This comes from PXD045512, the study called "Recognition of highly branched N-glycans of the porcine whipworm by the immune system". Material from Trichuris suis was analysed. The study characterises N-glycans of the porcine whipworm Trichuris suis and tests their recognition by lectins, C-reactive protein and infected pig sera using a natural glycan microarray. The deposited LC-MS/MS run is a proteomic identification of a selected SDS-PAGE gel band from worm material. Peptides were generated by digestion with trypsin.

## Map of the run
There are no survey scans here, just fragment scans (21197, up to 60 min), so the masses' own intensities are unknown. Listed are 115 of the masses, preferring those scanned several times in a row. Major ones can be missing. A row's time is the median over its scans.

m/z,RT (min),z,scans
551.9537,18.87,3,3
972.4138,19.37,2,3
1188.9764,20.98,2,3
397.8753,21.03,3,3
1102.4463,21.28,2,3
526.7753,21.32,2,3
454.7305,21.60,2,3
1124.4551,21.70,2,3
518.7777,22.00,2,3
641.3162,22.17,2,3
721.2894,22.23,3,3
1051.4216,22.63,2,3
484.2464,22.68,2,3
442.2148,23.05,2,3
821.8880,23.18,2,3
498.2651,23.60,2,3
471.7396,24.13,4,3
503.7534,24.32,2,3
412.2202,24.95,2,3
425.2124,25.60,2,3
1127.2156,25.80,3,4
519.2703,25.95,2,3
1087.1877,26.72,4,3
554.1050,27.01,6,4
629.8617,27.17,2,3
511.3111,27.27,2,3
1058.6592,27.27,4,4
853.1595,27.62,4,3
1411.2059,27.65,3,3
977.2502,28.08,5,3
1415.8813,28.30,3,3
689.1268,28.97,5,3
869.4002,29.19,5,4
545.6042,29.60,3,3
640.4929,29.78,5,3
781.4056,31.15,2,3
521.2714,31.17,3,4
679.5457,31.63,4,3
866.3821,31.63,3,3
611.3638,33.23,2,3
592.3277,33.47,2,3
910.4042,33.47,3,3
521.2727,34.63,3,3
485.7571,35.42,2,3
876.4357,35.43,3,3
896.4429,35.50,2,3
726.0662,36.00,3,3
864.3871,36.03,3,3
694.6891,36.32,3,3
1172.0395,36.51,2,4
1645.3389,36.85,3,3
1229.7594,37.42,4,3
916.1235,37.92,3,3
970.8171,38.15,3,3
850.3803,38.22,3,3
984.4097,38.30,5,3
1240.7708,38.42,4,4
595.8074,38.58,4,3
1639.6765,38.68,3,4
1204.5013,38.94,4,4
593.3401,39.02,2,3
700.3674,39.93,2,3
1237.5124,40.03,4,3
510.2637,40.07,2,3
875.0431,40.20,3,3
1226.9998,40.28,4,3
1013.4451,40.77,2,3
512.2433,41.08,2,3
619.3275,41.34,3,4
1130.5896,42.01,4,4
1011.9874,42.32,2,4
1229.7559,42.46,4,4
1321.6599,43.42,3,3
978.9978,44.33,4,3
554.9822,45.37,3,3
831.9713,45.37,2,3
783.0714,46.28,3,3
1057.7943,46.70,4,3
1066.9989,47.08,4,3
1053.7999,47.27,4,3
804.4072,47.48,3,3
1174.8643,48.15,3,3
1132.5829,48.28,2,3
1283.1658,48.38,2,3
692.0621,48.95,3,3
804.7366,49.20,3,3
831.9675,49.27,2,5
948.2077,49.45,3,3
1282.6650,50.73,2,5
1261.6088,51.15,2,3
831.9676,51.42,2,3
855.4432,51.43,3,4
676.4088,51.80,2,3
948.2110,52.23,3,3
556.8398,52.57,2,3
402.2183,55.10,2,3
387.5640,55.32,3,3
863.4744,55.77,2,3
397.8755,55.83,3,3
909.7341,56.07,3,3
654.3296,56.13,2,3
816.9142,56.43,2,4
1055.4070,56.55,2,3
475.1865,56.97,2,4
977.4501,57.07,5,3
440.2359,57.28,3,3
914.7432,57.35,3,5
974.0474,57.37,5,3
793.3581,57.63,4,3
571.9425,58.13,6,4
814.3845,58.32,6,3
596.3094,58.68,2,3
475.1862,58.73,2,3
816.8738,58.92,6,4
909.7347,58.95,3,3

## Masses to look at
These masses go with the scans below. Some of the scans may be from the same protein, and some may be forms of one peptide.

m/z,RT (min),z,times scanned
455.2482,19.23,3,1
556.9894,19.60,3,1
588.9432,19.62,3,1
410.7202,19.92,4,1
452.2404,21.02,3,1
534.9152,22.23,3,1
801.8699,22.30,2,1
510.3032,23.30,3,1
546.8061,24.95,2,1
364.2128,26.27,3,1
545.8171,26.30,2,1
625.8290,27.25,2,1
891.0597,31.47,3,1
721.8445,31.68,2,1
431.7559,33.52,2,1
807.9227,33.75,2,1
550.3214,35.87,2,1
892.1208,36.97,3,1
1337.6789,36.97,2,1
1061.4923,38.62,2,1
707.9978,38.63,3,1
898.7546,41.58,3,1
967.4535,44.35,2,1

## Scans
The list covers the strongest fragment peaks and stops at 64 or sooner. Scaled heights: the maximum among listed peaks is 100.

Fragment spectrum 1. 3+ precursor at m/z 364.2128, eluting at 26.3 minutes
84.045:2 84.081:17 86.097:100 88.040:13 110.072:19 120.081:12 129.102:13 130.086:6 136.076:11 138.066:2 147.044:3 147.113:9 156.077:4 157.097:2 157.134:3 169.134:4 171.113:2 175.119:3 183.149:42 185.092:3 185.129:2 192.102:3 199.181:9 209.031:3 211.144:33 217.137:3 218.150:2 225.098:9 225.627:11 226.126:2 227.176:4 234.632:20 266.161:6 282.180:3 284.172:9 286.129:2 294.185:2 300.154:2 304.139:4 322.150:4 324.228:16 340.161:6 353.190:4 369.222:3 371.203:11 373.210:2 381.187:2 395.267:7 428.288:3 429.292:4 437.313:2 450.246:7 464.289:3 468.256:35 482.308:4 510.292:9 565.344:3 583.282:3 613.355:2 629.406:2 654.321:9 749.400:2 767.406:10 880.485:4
Possible peptides: {"IPLLADPSHK": "confident"}
Source protein: thioredoxin-dependent peroxiredoxin (M513_03098, A0A085NFM2)
Annotated peaks:
84.081	imm K-17
86.097	imm L/I
88.040	imm D
110.072	imm H
129.102	y1-18
130.086	y1-17
147.113	y1
157.097	int PS-28
157.134	int LA-28
183.149	a2
185.092	int PS
185.129	int LA
199.181	int LL-28
211.144	b2
225.098	int SH
225.627	y4-18^2
226.126	y4-18^2 iso1
227.176	int LL
234.632	y4^2
266.161	y2-18
284.172	y2
300.154	int LAD
304.139	int PSH-18
322.150	int PSH
324.228	b3
353.190	y3-18
371.203	y3
395.267	int PLLA
437.313	b4
450.246	y4-18
468.256	y4
510.292	int PLLAD
583.282	y5
654.321	y6
749.400	y7-18
767.406	y7
880.485	y8

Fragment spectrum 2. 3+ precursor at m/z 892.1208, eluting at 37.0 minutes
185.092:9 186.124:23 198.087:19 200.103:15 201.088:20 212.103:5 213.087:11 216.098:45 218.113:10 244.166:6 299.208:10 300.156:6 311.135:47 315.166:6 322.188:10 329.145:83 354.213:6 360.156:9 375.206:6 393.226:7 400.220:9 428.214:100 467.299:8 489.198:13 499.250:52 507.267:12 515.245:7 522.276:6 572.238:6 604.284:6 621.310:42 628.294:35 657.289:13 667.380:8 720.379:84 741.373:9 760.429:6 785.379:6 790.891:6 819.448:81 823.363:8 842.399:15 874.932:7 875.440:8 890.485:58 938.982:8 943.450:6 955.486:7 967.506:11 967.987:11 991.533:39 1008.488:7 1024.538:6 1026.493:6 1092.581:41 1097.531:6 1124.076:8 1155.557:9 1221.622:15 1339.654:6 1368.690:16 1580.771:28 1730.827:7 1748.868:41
Possible peptides: {"(+42.01)-ASQVAEIGKPAPDFETTAVVNNAFR": "confident"}
Source protein: thioredoxin-dependent peroxiredoxin (M513_03098, A0A085NFM2)
Annotated peaks:
185.092	int PD-28
186.124	int GK
198.087	int SQ-18
201.088	b2
213.087	int PD
216.098	int SQ
299.208	int IGK
300.156	int VAE
311.135	b3-18
315.166	int SQV
322.188	y2
329.145	b3
354.213	int GKPA
360.156	int PDF
393.226	y3
400.220	a4
428.214	b4
489.198	int PDFE
499.250	b5
507.267	y4
604.284	y5-17
621.310	y5
628.294	b6
657.289	int PAPDFE
720.379	y6
741.373	b7
790.891	y14^2
819.448	y7
874.932	y16^2
875.440	y16^2 iso1
890.485	y8
938.982	y17^2
991.533	y9
1092.581	y10
1124.076	y21^2
1221.622	y11
1368.690	y12
1580.771	y14
1748.868	y16

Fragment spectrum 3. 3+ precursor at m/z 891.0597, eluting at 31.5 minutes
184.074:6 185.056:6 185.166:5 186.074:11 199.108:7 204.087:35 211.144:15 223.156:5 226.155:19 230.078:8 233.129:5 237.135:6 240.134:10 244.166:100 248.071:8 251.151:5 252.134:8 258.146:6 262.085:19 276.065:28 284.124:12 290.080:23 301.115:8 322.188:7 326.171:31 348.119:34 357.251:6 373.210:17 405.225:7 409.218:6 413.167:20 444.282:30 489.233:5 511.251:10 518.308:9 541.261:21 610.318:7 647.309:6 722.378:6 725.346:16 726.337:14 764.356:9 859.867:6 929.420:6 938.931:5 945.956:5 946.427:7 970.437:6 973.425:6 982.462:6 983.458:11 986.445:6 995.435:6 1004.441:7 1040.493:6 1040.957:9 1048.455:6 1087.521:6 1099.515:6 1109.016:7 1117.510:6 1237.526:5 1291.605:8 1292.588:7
Possible peptides: unidentified

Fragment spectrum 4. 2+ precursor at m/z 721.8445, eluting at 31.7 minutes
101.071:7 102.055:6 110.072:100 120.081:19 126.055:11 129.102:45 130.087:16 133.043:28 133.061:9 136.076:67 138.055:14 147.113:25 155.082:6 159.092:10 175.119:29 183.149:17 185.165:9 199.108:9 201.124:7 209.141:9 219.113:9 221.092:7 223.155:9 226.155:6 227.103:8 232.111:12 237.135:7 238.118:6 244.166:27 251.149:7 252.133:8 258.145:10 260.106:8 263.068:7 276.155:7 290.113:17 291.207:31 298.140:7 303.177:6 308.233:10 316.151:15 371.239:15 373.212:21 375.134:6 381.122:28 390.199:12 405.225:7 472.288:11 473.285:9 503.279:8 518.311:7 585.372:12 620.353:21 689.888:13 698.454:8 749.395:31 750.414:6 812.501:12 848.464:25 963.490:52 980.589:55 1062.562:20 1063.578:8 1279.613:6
Possible peptides: {"YGC(+57.02)VDVEFAVQR": "fairly confident"}
Source protein: ADF-H domain-containing protein (M514_00003, A0A085NTQ2)
Annotated peaks:
101.071	imm Q
102.055	imm E
120.081	imm F
133.043	imm C(cam)
136.076	imm Y
175.119	y1
221.092	b2
303.177	y2
375.134	int C(+57.02)VD
381.122	b3
473.285	y4
620.353	y5
749.395	y6
848.464	y7
963.490	y8
1062.562	y9
1279.613	y11

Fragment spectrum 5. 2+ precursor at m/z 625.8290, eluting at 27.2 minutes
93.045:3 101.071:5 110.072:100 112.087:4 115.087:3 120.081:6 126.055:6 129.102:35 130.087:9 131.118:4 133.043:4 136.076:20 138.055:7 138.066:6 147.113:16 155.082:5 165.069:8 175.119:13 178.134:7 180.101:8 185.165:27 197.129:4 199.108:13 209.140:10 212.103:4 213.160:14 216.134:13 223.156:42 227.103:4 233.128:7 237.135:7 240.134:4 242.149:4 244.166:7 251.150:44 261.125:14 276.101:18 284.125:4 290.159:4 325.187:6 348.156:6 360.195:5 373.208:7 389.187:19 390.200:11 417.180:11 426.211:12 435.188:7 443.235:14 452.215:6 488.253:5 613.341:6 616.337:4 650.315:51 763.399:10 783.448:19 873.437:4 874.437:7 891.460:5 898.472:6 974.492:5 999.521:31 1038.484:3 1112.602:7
Possible peptides: {"KFPEVYPTNR": "doubtful"}
Source protein: Polyprenal reductase (M514_05488, A0A085NJL0), if the peptide is right
Annotated peaks:
112.087	imm R-17
120.081	imm F
136.076	imm Y
175.119	y1
488.253	y8^2
650.315	y5

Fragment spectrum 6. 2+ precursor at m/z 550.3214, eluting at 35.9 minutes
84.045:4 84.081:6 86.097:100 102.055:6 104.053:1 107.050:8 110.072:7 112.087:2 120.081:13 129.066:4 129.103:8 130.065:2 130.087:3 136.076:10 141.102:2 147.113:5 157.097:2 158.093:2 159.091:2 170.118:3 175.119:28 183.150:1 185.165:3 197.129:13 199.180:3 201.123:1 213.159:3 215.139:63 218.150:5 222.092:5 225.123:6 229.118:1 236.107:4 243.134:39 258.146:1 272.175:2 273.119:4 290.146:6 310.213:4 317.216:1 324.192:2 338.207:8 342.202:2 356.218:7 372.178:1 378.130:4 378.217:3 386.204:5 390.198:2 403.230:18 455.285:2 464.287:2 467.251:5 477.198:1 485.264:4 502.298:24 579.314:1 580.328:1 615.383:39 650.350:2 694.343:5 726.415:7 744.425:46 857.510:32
Possible peptides: {"EIIELVLDR": "confident"}
Source protein: Tubulin alpha chain (M513_06238, A0A085N2Q0)
Annotated peaks:
84.045	imm E-18
86.097	imm L/I
102.055	a1
112.087	imm R-17
158.093	y1-17
175.119	y1
185.165	int LV-28
201.123	int LD-28
213.159	int LV
215.139	a2
225.123	b2-18
229.118	int LD
243.134	b2
273.119	y2-17
290.146	y2
324.192	int ELV-18
338.207	b3-18
342.202	int ELV
356.218	b3
386.204	y3-17
403.230	y3
455.285	int IELV
467.251	b4-18
485.264	b4
502.298	y4
615.383	y5
726.415	y6-18
744.425	y6
857.510	y7

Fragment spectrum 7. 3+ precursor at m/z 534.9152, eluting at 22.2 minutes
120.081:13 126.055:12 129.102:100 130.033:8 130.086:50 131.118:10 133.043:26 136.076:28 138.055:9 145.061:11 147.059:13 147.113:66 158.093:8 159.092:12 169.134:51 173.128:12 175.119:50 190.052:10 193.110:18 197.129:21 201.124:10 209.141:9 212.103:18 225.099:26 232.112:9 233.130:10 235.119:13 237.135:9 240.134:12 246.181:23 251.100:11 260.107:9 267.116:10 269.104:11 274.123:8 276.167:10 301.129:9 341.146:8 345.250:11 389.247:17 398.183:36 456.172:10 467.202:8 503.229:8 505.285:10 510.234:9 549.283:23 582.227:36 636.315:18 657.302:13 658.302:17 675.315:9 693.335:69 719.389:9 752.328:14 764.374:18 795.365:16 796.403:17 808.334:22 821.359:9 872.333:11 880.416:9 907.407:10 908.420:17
Possible peptides: {"SHNQDLGSAGSC(+57.02)LTR": "confident"}
Source protein: Collagen IV NC1 domain-containing protein (M513_06626, A0A085M5D3)
Annotated peaks:
133.043	imm C(cam)
158.093	y1-17
175.119	y1
225.099	b2
276.167	y2
389.247	y3
467.202	b4
549.283	y4
582.227	b5
636.315	y5
693.335	y6
752.328	b7
764.374	y7
821.359	b8-18
908.420	y9

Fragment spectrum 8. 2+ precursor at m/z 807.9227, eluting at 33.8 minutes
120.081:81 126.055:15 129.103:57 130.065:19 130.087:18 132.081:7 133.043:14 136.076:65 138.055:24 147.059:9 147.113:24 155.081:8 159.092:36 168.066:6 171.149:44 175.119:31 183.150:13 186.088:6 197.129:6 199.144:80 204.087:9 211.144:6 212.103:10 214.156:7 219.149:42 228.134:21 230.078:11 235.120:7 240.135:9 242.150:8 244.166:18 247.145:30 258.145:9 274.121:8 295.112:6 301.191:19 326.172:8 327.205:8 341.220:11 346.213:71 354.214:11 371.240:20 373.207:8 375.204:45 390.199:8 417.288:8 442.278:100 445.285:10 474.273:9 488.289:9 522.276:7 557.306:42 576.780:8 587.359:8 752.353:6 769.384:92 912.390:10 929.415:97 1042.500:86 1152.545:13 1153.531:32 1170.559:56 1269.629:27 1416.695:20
Possible peptides: {"VVFVQLC(+57.02)PDDAPVR": "confident"}
Source protein: ADF-H domain-containing protein (M514_00003, A0A085NTQ2)
Annotated peaks:
120.081	imm F
133.043	imm C(cam)
171.149	a2
175.119	y1
197.129	int PV
199.144	b2
214.156	int QL-28
219.149	int VF-28
228.134	int VQ
242.150	int QL
247.145	int VF
274.121	int LC(+57.02)
341.220	int VQL
346.213	b3
354.214	y3-17
371.240	y3
375.204	int FVQ
417.288	a4
442.278	y4
445.285	b4
474.273	int VFVQ
488.289	int FVQL
557.306	y5
576.780	y10-18^2
752.353	y7-17
769.384	y7
912.390	y8-17
929.415	y8
1042.500	y9
1152.545	y10-18
1153.531	y10-17
1170.559	y10
1269.629	y11
1416.695	y12

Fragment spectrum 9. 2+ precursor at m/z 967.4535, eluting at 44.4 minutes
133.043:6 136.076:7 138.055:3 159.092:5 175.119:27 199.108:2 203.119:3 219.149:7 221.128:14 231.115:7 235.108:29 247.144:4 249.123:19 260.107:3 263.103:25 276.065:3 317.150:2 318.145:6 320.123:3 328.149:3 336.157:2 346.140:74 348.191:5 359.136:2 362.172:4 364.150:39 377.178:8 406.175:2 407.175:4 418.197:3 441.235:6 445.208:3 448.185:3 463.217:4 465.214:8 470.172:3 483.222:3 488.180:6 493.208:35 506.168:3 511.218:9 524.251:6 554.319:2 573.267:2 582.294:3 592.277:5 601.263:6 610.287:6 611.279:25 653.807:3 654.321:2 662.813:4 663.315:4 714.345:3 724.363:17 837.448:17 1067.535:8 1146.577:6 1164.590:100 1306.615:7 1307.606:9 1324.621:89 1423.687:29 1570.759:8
Possible peptides: {"DFTFVC(+57.02)PTEIISFSDR": "confident"}
Source protein: thioredoxin-dependent peroxiredoxin (M513_03098, A0A085NFM2)
Annotated peaks:
133.043	imm C(cam)
175.119	y1
199.108	int PT
219.149	int FV-28
221.128	int FT-28
231.115	int FT-18
235.108	a2
247.144	int FV
249.123	int FT
260.107	int VC(+57.02)
263.103	b2
328.149	int PTE
336.157	a3
346.140	b3-18
348.191	int TFV
359.136	int C(+57.02)PT
364.150	b3
377.178	y3
407.175	int FVC(+57.02)
441.235	int PTEI
483.222	a4
488.180	int C(+57.02)PTE
493.208	b4-18
511.218	b4
524.251	y4
554.319	int PTEII
582.294	a5
592.277	b5-18
610.287	b5
611.279	y5
653.807	y11-18^2
662.813	y11^2
663.315	y11^2 iso1
724.363	y6
837.448	y7
1067.535	y9
1146.577	y10-18
1164.590	y10
1306.615	y11-18
1324.621	y11
1423.687	y12
1570.759	y13

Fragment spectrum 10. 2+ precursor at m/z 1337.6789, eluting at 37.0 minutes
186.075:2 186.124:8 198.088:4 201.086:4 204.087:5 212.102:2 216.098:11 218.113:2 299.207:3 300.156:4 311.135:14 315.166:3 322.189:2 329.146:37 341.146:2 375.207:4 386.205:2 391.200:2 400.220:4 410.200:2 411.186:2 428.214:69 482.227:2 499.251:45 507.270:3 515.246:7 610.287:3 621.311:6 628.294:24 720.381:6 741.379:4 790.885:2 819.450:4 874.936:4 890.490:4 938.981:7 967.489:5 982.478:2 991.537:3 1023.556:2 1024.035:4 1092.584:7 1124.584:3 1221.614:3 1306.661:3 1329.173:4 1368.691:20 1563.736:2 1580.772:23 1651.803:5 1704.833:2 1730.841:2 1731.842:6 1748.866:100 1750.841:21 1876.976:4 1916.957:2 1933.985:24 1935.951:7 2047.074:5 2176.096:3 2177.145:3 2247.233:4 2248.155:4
The same neutral mass as scan 2, in a different charge state and at about the same time. Shared peaks include that scan's y10, y11, y12, y14, y14^2, y16, y16^2 and y17^2.
Possible peptides: {"(+42.01)-ASQVAEIGKPAPDFETTAVVNNAFR": "confident"}
Source protein: thioredoxin-dependent peroxiredoxin (M513_03098, A0A085NFM2)
Annotated peaks:
186.124	int GK
198.088	int SQ-18
201.086	b2
216.098	int SQ
299.207	int IGK
300.156	int VAE
311.135	b3-18
315.166	int SQV
322.189	y2
329.146	b3
386.205	int SQVA
400.220	a4
410.200	b4-18
411.186	b4-17
428.214	b4
482.227	b5-17
499.251	b5
507.270	y4
610.287	b6-18
621.311	y5
628.294	b6
720.381	y6
741.379	b7
790.885	y14^2
819.450	y7
874.936	y16^2
890.490	y8
938.981	y17^2
967.489	y18^2
991.537	y9
1023.556	b10
1024.035	y19^2
1092.584	y10
1221.614	y11
1306.661	b13
1329.173	prec-17^2
1368.691	y12
1563.736	y14-17
1580.772	y14
1651.803	y15
1730.841	y16-18
1731.842	y16-17
1748.866	y16
1876.976	y17
1916.957	y18-17
1933.985	y18
2047.074	y19
2176.096	y20

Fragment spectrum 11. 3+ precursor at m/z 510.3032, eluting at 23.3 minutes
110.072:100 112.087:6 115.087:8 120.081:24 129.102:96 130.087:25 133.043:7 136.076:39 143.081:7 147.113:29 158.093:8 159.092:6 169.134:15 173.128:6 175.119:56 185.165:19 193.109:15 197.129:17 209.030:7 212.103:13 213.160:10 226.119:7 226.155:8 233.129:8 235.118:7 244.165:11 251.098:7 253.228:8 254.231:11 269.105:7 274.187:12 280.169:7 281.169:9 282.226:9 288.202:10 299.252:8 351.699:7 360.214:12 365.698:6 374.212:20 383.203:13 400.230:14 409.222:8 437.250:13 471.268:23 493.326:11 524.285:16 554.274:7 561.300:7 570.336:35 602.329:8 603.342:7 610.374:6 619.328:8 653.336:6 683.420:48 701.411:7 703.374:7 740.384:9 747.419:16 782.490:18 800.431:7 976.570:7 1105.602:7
Possible peptides: {"KPVVEGHVLVAPQR": "confident"}
Source protein: bis(5'-adenosyl)-triphosphatase (M514_05348, A0A085NQ90)
Annotated peaks:
110.072	imm H
112.087	imm R-17
158.093	y1-17
175.119	y1
226.155	b2
365.698	b7-17^2
374.212	b7^2
383.203	y3-17
400.230	y3
471.268	y4
570.336	y5
683.420	y6
747.419	b7
782.490	y7
976.570	y9

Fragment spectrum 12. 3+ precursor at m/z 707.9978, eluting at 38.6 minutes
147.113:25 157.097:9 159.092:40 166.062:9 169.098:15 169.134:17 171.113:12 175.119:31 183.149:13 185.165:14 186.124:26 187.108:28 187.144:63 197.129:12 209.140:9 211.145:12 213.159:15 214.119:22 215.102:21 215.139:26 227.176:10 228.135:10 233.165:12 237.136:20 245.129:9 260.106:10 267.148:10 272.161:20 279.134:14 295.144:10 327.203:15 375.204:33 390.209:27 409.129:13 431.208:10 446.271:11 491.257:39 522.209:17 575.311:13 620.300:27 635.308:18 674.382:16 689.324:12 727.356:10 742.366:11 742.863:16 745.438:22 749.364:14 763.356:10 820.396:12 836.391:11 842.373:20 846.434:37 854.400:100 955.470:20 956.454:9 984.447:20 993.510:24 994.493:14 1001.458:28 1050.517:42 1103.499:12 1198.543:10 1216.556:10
Possible peptides: {"TLGVADDSFNTFFSETGTGR": "fairly confident"}
Source protein: Tubulin alpha chain (M513_06238, A0A085N2Q0)
Annotated peaks:
175.119	y1
187.144	a2
197.129	b2-18
215.139	b2
228.135	int GVA
272.161	b3
390.209	y4
491.257	y5
620.300	y6
689.324	y7-18
836.391	y8-18
854.400	y8
984.447	y9-17
1001.458	y9
1103.499	b11-18
1198.543	y11-18
1216.556	y11

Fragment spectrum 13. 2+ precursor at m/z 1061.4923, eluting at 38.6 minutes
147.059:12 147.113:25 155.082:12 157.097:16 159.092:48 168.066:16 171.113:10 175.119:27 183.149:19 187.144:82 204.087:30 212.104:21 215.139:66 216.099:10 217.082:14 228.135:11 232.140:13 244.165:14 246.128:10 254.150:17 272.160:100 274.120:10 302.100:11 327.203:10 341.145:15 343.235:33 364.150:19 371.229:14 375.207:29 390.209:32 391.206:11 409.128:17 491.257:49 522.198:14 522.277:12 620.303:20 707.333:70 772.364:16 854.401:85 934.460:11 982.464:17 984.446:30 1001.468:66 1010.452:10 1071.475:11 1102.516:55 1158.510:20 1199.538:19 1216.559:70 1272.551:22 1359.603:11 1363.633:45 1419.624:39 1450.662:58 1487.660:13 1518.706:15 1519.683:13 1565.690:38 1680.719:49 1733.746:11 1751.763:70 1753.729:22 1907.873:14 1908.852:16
The same neutral mass as scan 12, in a different charge state and at about the same time. Shared peaks include that scan's b3, y1, y4, y5, y6, y8, y9 and y11.
Possible peptides: {"TLGVADDSFNTFFSETGTGR": "confident"}
Source protein: Tubulin alpha chain (M513_06238, A0A085N2Q0)
Annotated peaks:
157.097	int GV
171.113	int LG
175.119	y1
187.144	a2
215.139	b2
216.099	int NT
217.082	int SE
228.135	int GVA
232.140	y2
244.165	a3
254.150	b3-18
272.160	b3
302.100	int ADD
343.235	a4
364.150	int FSE
371.229	b4
390.209	y4
491.257	y5
620.303	y6
707.333	y7
854.401	y8
984.446	y9-17
1001.468	y9
1102.516	y10
1199.538	y11-17
1216.559	y11
1363.633	y12
1450.662	y13
1565.690	y14
1680.719	y15
1733.746	y16-18
1751.763	y16

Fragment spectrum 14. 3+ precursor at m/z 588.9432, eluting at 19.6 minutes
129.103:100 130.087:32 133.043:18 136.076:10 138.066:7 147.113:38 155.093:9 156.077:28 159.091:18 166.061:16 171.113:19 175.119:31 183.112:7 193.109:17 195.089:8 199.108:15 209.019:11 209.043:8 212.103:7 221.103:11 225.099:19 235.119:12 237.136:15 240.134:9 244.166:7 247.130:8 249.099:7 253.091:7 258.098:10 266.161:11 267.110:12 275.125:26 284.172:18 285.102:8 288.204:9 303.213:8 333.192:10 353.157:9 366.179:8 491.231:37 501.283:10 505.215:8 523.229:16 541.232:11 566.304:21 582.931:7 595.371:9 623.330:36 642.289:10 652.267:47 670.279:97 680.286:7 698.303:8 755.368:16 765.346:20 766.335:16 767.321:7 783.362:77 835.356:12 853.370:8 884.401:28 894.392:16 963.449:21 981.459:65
Possible peptides: {"HSQSTEIPTC(+57.02)GPGQHK with an M+1 precursor": "confident"}
Source protein: Collagen IV NC1 domain-containing protein (M513_06626, A0A085M5D3)
Annotated peaks:
129.103	y1-18
130.087	y1-17
133.043	imm C(cam)
147.113	y1
171.113	int PT-28
199.108	int PT
212.103	int GPG
225.099	b2
266.161	y2-18
284.172	y2
353.157	b3
491.231	b9^2
523.229	b5-18
541.232	b5
566.304	y5
582.931	prec-17^3
623.330	y6
652.267	b6-18
670.279	b6
755.368	a7
765.346	b7-18
766.335	b7-17
783.362	b7
884.401	y8
963.449	b9-18
981.459	b9

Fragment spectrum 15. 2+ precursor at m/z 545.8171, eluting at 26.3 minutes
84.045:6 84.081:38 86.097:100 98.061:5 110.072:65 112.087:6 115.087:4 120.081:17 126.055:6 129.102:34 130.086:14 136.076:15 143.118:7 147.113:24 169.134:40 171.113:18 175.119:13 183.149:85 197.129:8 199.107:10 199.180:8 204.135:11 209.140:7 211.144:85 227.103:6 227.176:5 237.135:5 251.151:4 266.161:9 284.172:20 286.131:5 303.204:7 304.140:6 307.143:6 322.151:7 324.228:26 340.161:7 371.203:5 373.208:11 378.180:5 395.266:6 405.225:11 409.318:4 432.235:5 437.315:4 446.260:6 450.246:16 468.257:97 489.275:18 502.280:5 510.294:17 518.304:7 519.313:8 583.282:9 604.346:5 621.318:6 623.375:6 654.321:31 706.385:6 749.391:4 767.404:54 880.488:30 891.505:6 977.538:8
Same neutral mass as scan 1, in a different charge state and at about the same time. Recurring here: scan 1's y1, y2, y3, y4, y5, y6, y7 and y8.
Possible peptides: {"IPLLADPSHK": "confident"}
Source protein: thioredoxin-dependent peroxiredoxin (M513_03098, A0A085NFM2)
Annotated peaks:
84.081	imm K-17
86.097	imm L/I
110.072	imm H
129.102	y1-18
130.086	y1-17
147.113	y1
183.149	a2
199.180	int LL-28
211.144	b2
227.176	int LL
266.161	y2-18
284.172	y2
304.140	int PSH-18
322.151	int PSH
324.228	b3
371.203	y3
395.266	int PLLA
409.318	a4
432.235	y8-17^2
437.315	b4
450.246	y4-18
468.257	y4
489.275	y9^2
510.294	int PLLAD
583.282	y5
623.375	b6
654.321	y6
749.391	y7-18
767.404	y7
880.488	y8
977.538	y9

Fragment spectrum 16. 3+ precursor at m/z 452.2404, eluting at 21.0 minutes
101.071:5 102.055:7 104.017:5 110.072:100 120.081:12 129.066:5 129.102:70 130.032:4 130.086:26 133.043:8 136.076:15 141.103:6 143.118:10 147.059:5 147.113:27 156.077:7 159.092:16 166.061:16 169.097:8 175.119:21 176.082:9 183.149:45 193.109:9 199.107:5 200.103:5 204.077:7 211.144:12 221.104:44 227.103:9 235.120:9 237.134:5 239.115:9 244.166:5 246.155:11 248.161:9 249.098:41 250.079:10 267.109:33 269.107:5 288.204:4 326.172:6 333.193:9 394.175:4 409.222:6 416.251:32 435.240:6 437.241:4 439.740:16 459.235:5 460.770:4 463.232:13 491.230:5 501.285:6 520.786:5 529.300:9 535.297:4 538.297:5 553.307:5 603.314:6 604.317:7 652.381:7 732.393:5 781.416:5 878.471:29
Possible peptides: {"EHPLPEVHPATK": "confident"}
Source protein: Microtubule-associated protein (M513_05717, A0A085NAI8)
Annotated peaks:
102.055	a1
110.072	imm H
129.102	y1-18
130.086	y1-17
141.103	int PA-28
147.113	y1
169.097	int PA
183.149	int PL-28
199.107	int PE-28
211.144	int PL
227.103	int PE
235.120	int HP
237.134	int VH
239.115	a2
248.161	y2
249.098	b2-18
267.109	b2
326.172	int PEV
416.251	y4
437.241	int PLPE
439.740	y8^2
459.235	b4-18
463.232	int PEVH
535.297	y5-18
553.307	y5
652.381	y6
781.416	y7
878.471	y8

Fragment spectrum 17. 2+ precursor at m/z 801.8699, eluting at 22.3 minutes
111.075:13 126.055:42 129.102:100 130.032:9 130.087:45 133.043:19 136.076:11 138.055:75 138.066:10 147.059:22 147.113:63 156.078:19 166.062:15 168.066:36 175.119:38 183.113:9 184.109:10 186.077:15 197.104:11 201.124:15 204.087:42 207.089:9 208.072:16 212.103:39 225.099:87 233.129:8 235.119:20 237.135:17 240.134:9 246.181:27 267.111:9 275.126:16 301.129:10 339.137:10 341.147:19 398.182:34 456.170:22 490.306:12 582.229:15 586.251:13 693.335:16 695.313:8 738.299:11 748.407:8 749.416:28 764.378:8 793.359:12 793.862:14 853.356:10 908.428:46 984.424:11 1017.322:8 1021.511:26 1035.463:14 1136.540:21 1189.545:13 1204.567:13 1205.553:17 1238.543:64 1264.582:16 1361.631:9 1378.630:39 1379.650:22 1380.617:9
The same neutral mass as scan 7, at another charge and at about the same time. Recurring here: scan 7's b2, b5, y1, y6, y7 and y9.
Possible peptides: {"SHNQDLGSAGSC(+57.02)LTR": "confident"}
Source protein: Collagen IV NC1 domain-containing protein (M513_06626, A0A085M5D3)
Annotated peaks:
133.043	imm C(cam)
175.119	y1
197.104	a2
207.089	b2-18
225.099	b2
582.229	b5
693.335	y6
695.313	b6
764.378	y7
793.359	prec-17^2
793.862	prec-17^2 iso1
908.428	y9
1021.511	y10
1136.540	y11
1378.630	y13

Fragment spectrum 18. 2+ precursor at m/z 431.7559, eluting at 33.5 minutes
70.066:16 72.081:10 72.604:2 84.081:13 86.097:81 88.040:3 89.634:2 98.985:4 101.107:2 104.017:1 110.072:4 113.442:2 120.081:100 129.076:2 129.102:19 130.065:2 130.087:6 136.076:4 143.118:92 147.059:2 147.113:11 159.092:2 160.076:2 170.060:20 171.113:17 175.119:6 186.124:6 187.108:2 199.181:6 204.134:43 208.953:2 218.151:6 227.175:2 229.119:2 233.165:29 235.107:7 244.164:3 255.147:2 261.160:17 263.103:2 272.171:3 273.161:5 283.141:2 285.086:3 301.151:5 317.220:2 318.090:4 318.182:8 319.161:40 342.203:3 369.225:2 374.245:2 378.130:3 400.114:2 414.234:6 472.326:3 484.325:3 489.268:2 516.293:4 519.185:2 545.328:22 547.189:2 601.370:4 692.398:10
Possible peptides: {"GLFLIDGK": "fairly confident"}
Source protein: thioredoxin-dependent peroxiredoxin (M513_03098, A0A085NFM2)
Annotated peaks:
84.081	imm K-17
86.097	imm L/I
88.040	imm D
101.107	imm K
120.081	imm F
129.102	y1-18
130.087	y1-17
143.118	a2
147.113	y1
171.113	b2
186.124	y2-18
187.108	y2-17
199.181	int LI-28
204.134	y2
227.175	int LI
229.119	int ID
233.165	int LF-28
261.160	int LF
301.151	y3-18
318.182	b3
319.161	y3
342.203	int LID
374.245	int LFL
414.234	y4-18
489.268	int FLID
545.328	y5
692.398	y6

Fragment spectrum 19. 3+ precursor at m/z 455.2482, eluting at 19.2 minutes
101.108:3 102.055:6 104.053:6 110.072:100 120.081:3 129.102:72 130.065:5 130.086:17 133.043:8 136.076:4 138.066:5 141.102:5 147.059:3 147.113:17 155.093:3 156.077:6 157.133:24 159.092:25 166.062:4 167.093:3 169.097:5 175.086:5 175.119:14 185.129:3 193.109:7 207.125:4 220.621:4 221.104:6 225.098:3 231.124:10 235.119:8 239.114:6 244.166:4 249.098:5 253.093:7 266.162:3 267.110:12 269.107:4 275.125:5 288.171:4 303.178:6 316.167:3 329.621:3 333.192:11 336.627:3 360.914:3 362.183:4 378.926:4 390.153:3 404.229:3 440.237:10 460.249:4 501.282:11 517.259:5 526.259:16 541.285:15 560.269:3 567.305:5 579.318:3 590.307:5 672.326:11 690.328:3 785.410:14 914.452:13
Possible peptides: {"AIKHELMTHQR": "confident"}
Source protein: ADF-H domain-containing protein (M514_00003, A0A085NTQ2)
Annotated peaks:
101.108	imm K
102.055	imm E
104.053	imm M
110.072	imm H
157.133	a2
175.119	y1
185.129	b2
220.621	y3^2
221.104	int TH-18
239.114	int TH
249.098	int HE-18
266.162	int KH
267.110	int HE
303.178	y2
440.237	y3
517.259	y8-18^2
526.259	y8^2
541.285	y4
590.307	y9^2
672.326	y5
785.410	y6
914.452	y7

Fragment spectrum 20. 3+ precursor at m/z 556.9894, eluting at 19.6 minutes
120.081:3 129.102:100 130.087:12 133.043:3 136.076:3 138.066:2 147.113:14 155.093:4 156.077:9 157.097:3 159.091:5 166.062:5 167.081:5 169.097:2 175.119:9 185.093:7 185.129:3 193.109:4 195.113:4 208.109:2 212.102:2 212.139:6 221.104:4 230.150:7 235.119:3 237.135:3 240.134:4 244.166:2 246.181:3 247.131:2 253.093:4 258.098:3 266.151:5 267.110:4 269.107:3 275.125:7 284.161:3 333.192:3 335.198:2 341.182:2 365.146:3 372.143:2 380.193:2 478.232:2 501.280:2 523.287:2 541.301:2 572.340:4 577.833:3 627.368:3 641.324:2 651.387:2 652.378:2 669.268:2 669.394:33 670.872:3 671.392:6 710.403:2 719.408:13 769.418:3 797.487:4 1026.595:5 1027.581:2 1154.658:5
Possible peptides: {"TKPSVGATQKPPTQVK with an M+2 precursor": "confident"}
Source protein: Microtubule-associated protein (M513_05717, A0A085NAI8)
Annotated peaks:
129.102	y1-18
130.087	y1-17
147.113	y1
212.139	b2-18
230.150	b2
246.181	y2
266.151	int PSV-18
284.161	int PSV
335.198	y6^2
341.182	int PSVG
523.287	int PPTQV
572.340	y5
577.833	y11^2
627.368	y12^2
651.387	y6-18
652.378	y6-17
669.394	y6
670.872	y13^2
710.403	y14-18^2
719.408	y14^2
797.487	y7
1026.595	y9
1154.658	y11

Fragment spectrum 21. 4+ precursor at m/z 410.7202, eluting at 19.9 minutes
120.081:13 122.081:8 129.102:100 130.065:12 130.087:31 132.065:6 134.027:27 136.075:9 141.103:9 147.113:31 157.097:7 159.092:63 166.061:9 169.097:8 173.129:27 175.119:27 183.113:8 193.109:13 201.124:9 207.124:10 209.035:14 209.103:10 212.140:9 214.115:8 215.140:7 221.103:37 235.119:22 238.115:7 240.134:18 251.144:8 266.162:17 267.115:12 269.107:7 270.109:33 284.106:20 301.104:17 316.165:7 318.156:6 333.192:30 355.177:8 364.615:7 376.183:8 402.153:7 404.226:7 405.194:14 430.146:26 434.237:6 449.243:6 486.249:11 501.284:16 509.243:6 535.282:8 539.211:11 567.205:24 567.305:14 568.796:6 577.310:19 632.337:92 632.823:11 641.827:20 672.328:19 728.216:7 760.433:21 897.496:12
Possible peptides: {"VGSLENAAHKPTTTGR with an M+1 precursor": "confident"}
Source protein: Microtubule-associated protein (M513_05717, A0A085NAI8)
Annotated peaks:
129.102	a2
157.097	b2
175.119	y1
316.165	y3-17
333.192	y3
434.237	y4
449.243	y8^2
486.249	b5
535.282	y5
568.796	y11-17^2
577.310	y11^2
632.337	y6
632.823	y12-18^2
641.827	y12^2
760.433	y7
897.496	y8

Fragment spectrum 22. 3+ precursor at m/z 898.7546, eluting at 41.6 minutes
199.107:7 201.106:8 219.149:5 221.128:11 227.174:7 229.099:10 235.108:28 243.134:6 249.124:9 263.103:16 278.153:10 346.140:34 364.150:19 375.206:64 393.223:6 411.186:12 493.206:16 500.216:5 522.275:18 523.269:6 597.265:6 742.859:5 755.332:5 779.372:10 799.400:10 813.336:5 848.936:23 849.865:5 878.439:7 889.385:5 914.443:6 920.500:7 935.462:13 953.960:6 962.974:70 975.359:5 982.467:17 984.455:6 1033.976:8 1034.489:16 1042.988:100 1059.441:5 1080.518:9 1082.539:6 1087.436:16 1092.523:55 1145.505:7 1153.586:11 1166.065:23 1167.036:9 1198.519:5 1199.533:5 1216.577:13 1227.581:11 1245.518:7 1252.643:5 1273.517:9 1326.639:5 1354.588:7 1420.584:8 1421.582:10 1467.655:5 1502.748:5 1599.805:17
Relative to scan 9, the neutral mass is about 760.35 Da heavier. Shared peaks include scan 9's b2 and b3. Moved by the same mass, divided by the ion's charge: scan 9's y1 to 935.462 (y7 here), y11^2 to 1042.988 (y17^2 here).
Possible peptides: {"DFTFVC(+57.02)PTEIISFSDREQEFAR": "confident"}
Source protein: thioredoxin-dependent peroxiredoxin (M513_03098, A0A085NFM2)
Annotated peaks:
199.107	int PT
221.128	int FT-28
227.174	int II
235.108	a2
243.134	int EI
249.124	int FT
263.103	b2
346.140	b3-18
364.150	b3
393.223	y3
493.206	b4-18
522.275	y4
742.859	y12^2
779.372	y6
799.400	y13^2
914.443	y15^2
935.462	y7
953.960	y16-18^2
962.974	y16^2
1033.976	y17-18^2
1034.489	y17-17^2
1042.988	y17^2
1092.523	y18^2
1166.065	y19^2
1216.577	y20^2
1354.588	y11-17

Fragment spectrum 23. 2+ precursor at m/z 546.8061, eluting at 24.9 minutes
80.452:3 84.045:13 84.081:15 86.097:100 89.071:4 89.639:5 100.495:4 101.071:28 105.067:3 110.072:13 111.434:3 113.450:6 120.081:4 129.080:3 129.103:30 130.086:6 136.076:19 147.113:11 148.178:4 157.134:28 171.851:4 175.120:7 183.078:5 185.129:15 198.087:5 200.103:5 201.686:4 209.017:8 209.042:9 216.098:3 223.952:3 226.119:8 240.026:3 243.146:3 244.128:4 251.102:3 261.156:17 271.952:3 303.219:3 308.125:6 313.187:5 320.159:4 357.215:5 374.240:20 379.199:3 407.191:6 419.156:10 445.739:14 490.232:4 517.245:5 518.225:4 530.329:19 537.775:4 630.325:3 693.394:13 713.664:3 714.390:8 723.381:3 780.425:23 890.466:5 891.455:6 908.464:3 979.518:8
Possible peptides: {"IAQSYGVLNK": "confident"}
Source protein: thioredoxin-dependent peroxiredoxin (M513_03098, A0A085NFM2)
Annotated peaks:
84.045	imm Q-17
84.081	imm K-17
86.097	imm L/I
101.071	imm Q
129.103	y1-18
130.086	y1-17
136.076	imm Y
147.113	y1
157.134	a2
185.129	b2
198.087	int QS-18
200.103	int AQ
216.098	int QS
243.146	y2-18
244.128	y2-17
251.102	int SY
261.156	y2
308.125	int SYG
313.187	b3
320.159	int YGV
357.215	y3-17
374.240	y3
407.191	int SYGV
445.739	y8-18^2
530.329	y5
693.394	y6
780.425	y7
890.466	y8-18
891.455	y8-17
979.518	y9

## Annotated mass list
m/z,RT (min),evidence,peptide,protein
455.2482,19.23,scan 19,AIKHELMTHQR,ADF-H domain-containing protein (A0A085NTQ2)
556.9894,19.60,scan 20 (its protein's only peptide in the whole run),TKPSVGATQKPPTQVK with an M+2 precursor,Microtubule-associated protein (A0A085NAI8) (rests on one peptide)
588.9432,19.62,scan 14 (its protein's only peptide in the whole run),HSQSTEIPTC(+57.02)GPGQHK with an M+1 precursor,Collagen IV NC1 domain-containing protein (A0A085M5D3) (rests on one peptide)
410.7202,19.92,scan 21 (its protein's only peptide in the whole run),VGSLENAAHKPTTTGR with an M+1 precursor,Microtubule-associated protein (A0A085NAI8) (rests on one peptide)
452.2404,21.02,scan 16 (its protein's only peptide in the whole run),EHPLPEVHPATK,Microtubule-associated protein (A0A085NAI8) (rests on one peptide)
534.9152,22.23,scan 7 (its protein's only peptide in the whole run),SHNQDLGSAGSC(+57.02)LTR,Collagen IV NC1 domain-containing protein (A0A085M5D3) (rests on one peptide)
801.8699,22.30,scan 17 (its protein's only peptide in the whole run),SHNQDLGSAGSC(+57.02)LTR,Collagen IV NC1 domain-containing protein (A0A085M5D3) (rests on one peptide)
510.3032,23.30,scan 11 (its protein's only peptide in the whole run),KPVVEGHVLVAPQR,bis(5'-adenosyl)-triphosphatase (A0A085NQ90) (rests on one peptide)
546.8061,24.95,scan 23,IAQSYGVLNK,thioredoxin-dependent peroxiredoxin (A0A085NFM2)
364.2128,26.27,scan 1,IPLLADPSHK,thioredoxin-dependent peroxiredoxin (A0A085NFM2)
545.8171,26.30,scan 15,IPLLADPSHK,thioredoxin-dependent peroxiredoxin (A0A085NFM2)
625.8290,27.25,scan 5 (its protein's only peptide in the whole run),KFPEVYPTNR (only a guess),"Polyprenal reductase (A0A085NJL0), if the peptide is right (rests on one peptide)"
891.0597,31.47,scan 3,unlabelled,-
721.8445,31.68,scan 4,YGC(+57.02)VDVEFAVQR,ADF-H domain-containing protein (A0A085NTQ2)
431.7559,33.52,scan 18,GLFLIDGK,thioredoxin-dependent peroxiredoxin (A0A085NFM2)
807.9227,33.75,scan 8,VVFVQLC(+57.02)PDDAPVR,ADF-H domain-containing protein (A0A085NTQ2)
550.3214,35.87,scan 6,EIIELVLDR,Tubulin alpha chain (A0A085N2Q0)
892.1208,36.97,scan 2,(+42.01)-ASQVAEIGKPAPDFETTAVVNNAFR,thioredoxin-dependent peroxiredoxin (A0A085NFM2)
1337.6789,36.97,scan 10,(+42.01)-ASQVAEIGKPAPDFETTAVVNNAFR,thioredoxin-dependent peroxiredoxin (A0A085NFM2)
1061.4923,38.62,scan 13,TLGVADDSFNTFFSETGTGR,Tubulin alpha chain (A0A085N2Q0)
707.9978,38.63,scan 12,TLGVADDSFNTFFSETGTGR,Tubulin alpha chain (A0A085N2Q0)
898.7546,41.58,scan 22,DFTFVC(+57.02)PTEIISFSDREQEFAR,thioredoxin-dependent peroxiredoxin (A0A085NFM2)
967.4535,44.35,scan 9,DFTFVC(+57.02)PTEIISFSDR,thioredoxin-dependent peroxiredoxin (A0A085NFM2)

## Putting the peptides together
- Scans 1, 2, 9, 10, 15, 18, 22 and 23: 6 peptides of thioredoxin-dependent peroxiredoxin (M513_03098, A0A085NFM2). These scans cover residues 2-26, 46-67, 101-120 and 128-135 of its 198 residues.
- Scans 4, 8 and 19: 3 peptides of ADF-H domain-containing protein (M514_00003, A0A085NTQ2). These scans cover residues 1066-1077, 1089-1102 and 1138-1148 of its 1149 residues.
- Scans 6, 12 and 13: 2 peptides of Tubulin alpha chain (M513_06238, A0A085N2Q0). These scans cover residues 41-60 and 113-121 of its 450 residues.
- Scans 7, 14 and 17: 2 peptides of Collagen IV NC1 domain-containing protein (M513_06626, A0A085M5D3). These scans cover residues 1581-1596 and 1612-1626 of its 1798 residues.
- Scans 16, 20 and 21: 3 peptides of Microtubule-associated protein (M513_05717, A0A085NAI8). These scans cover residues 288-299, 348-363 and 380-395 of its 479 residues.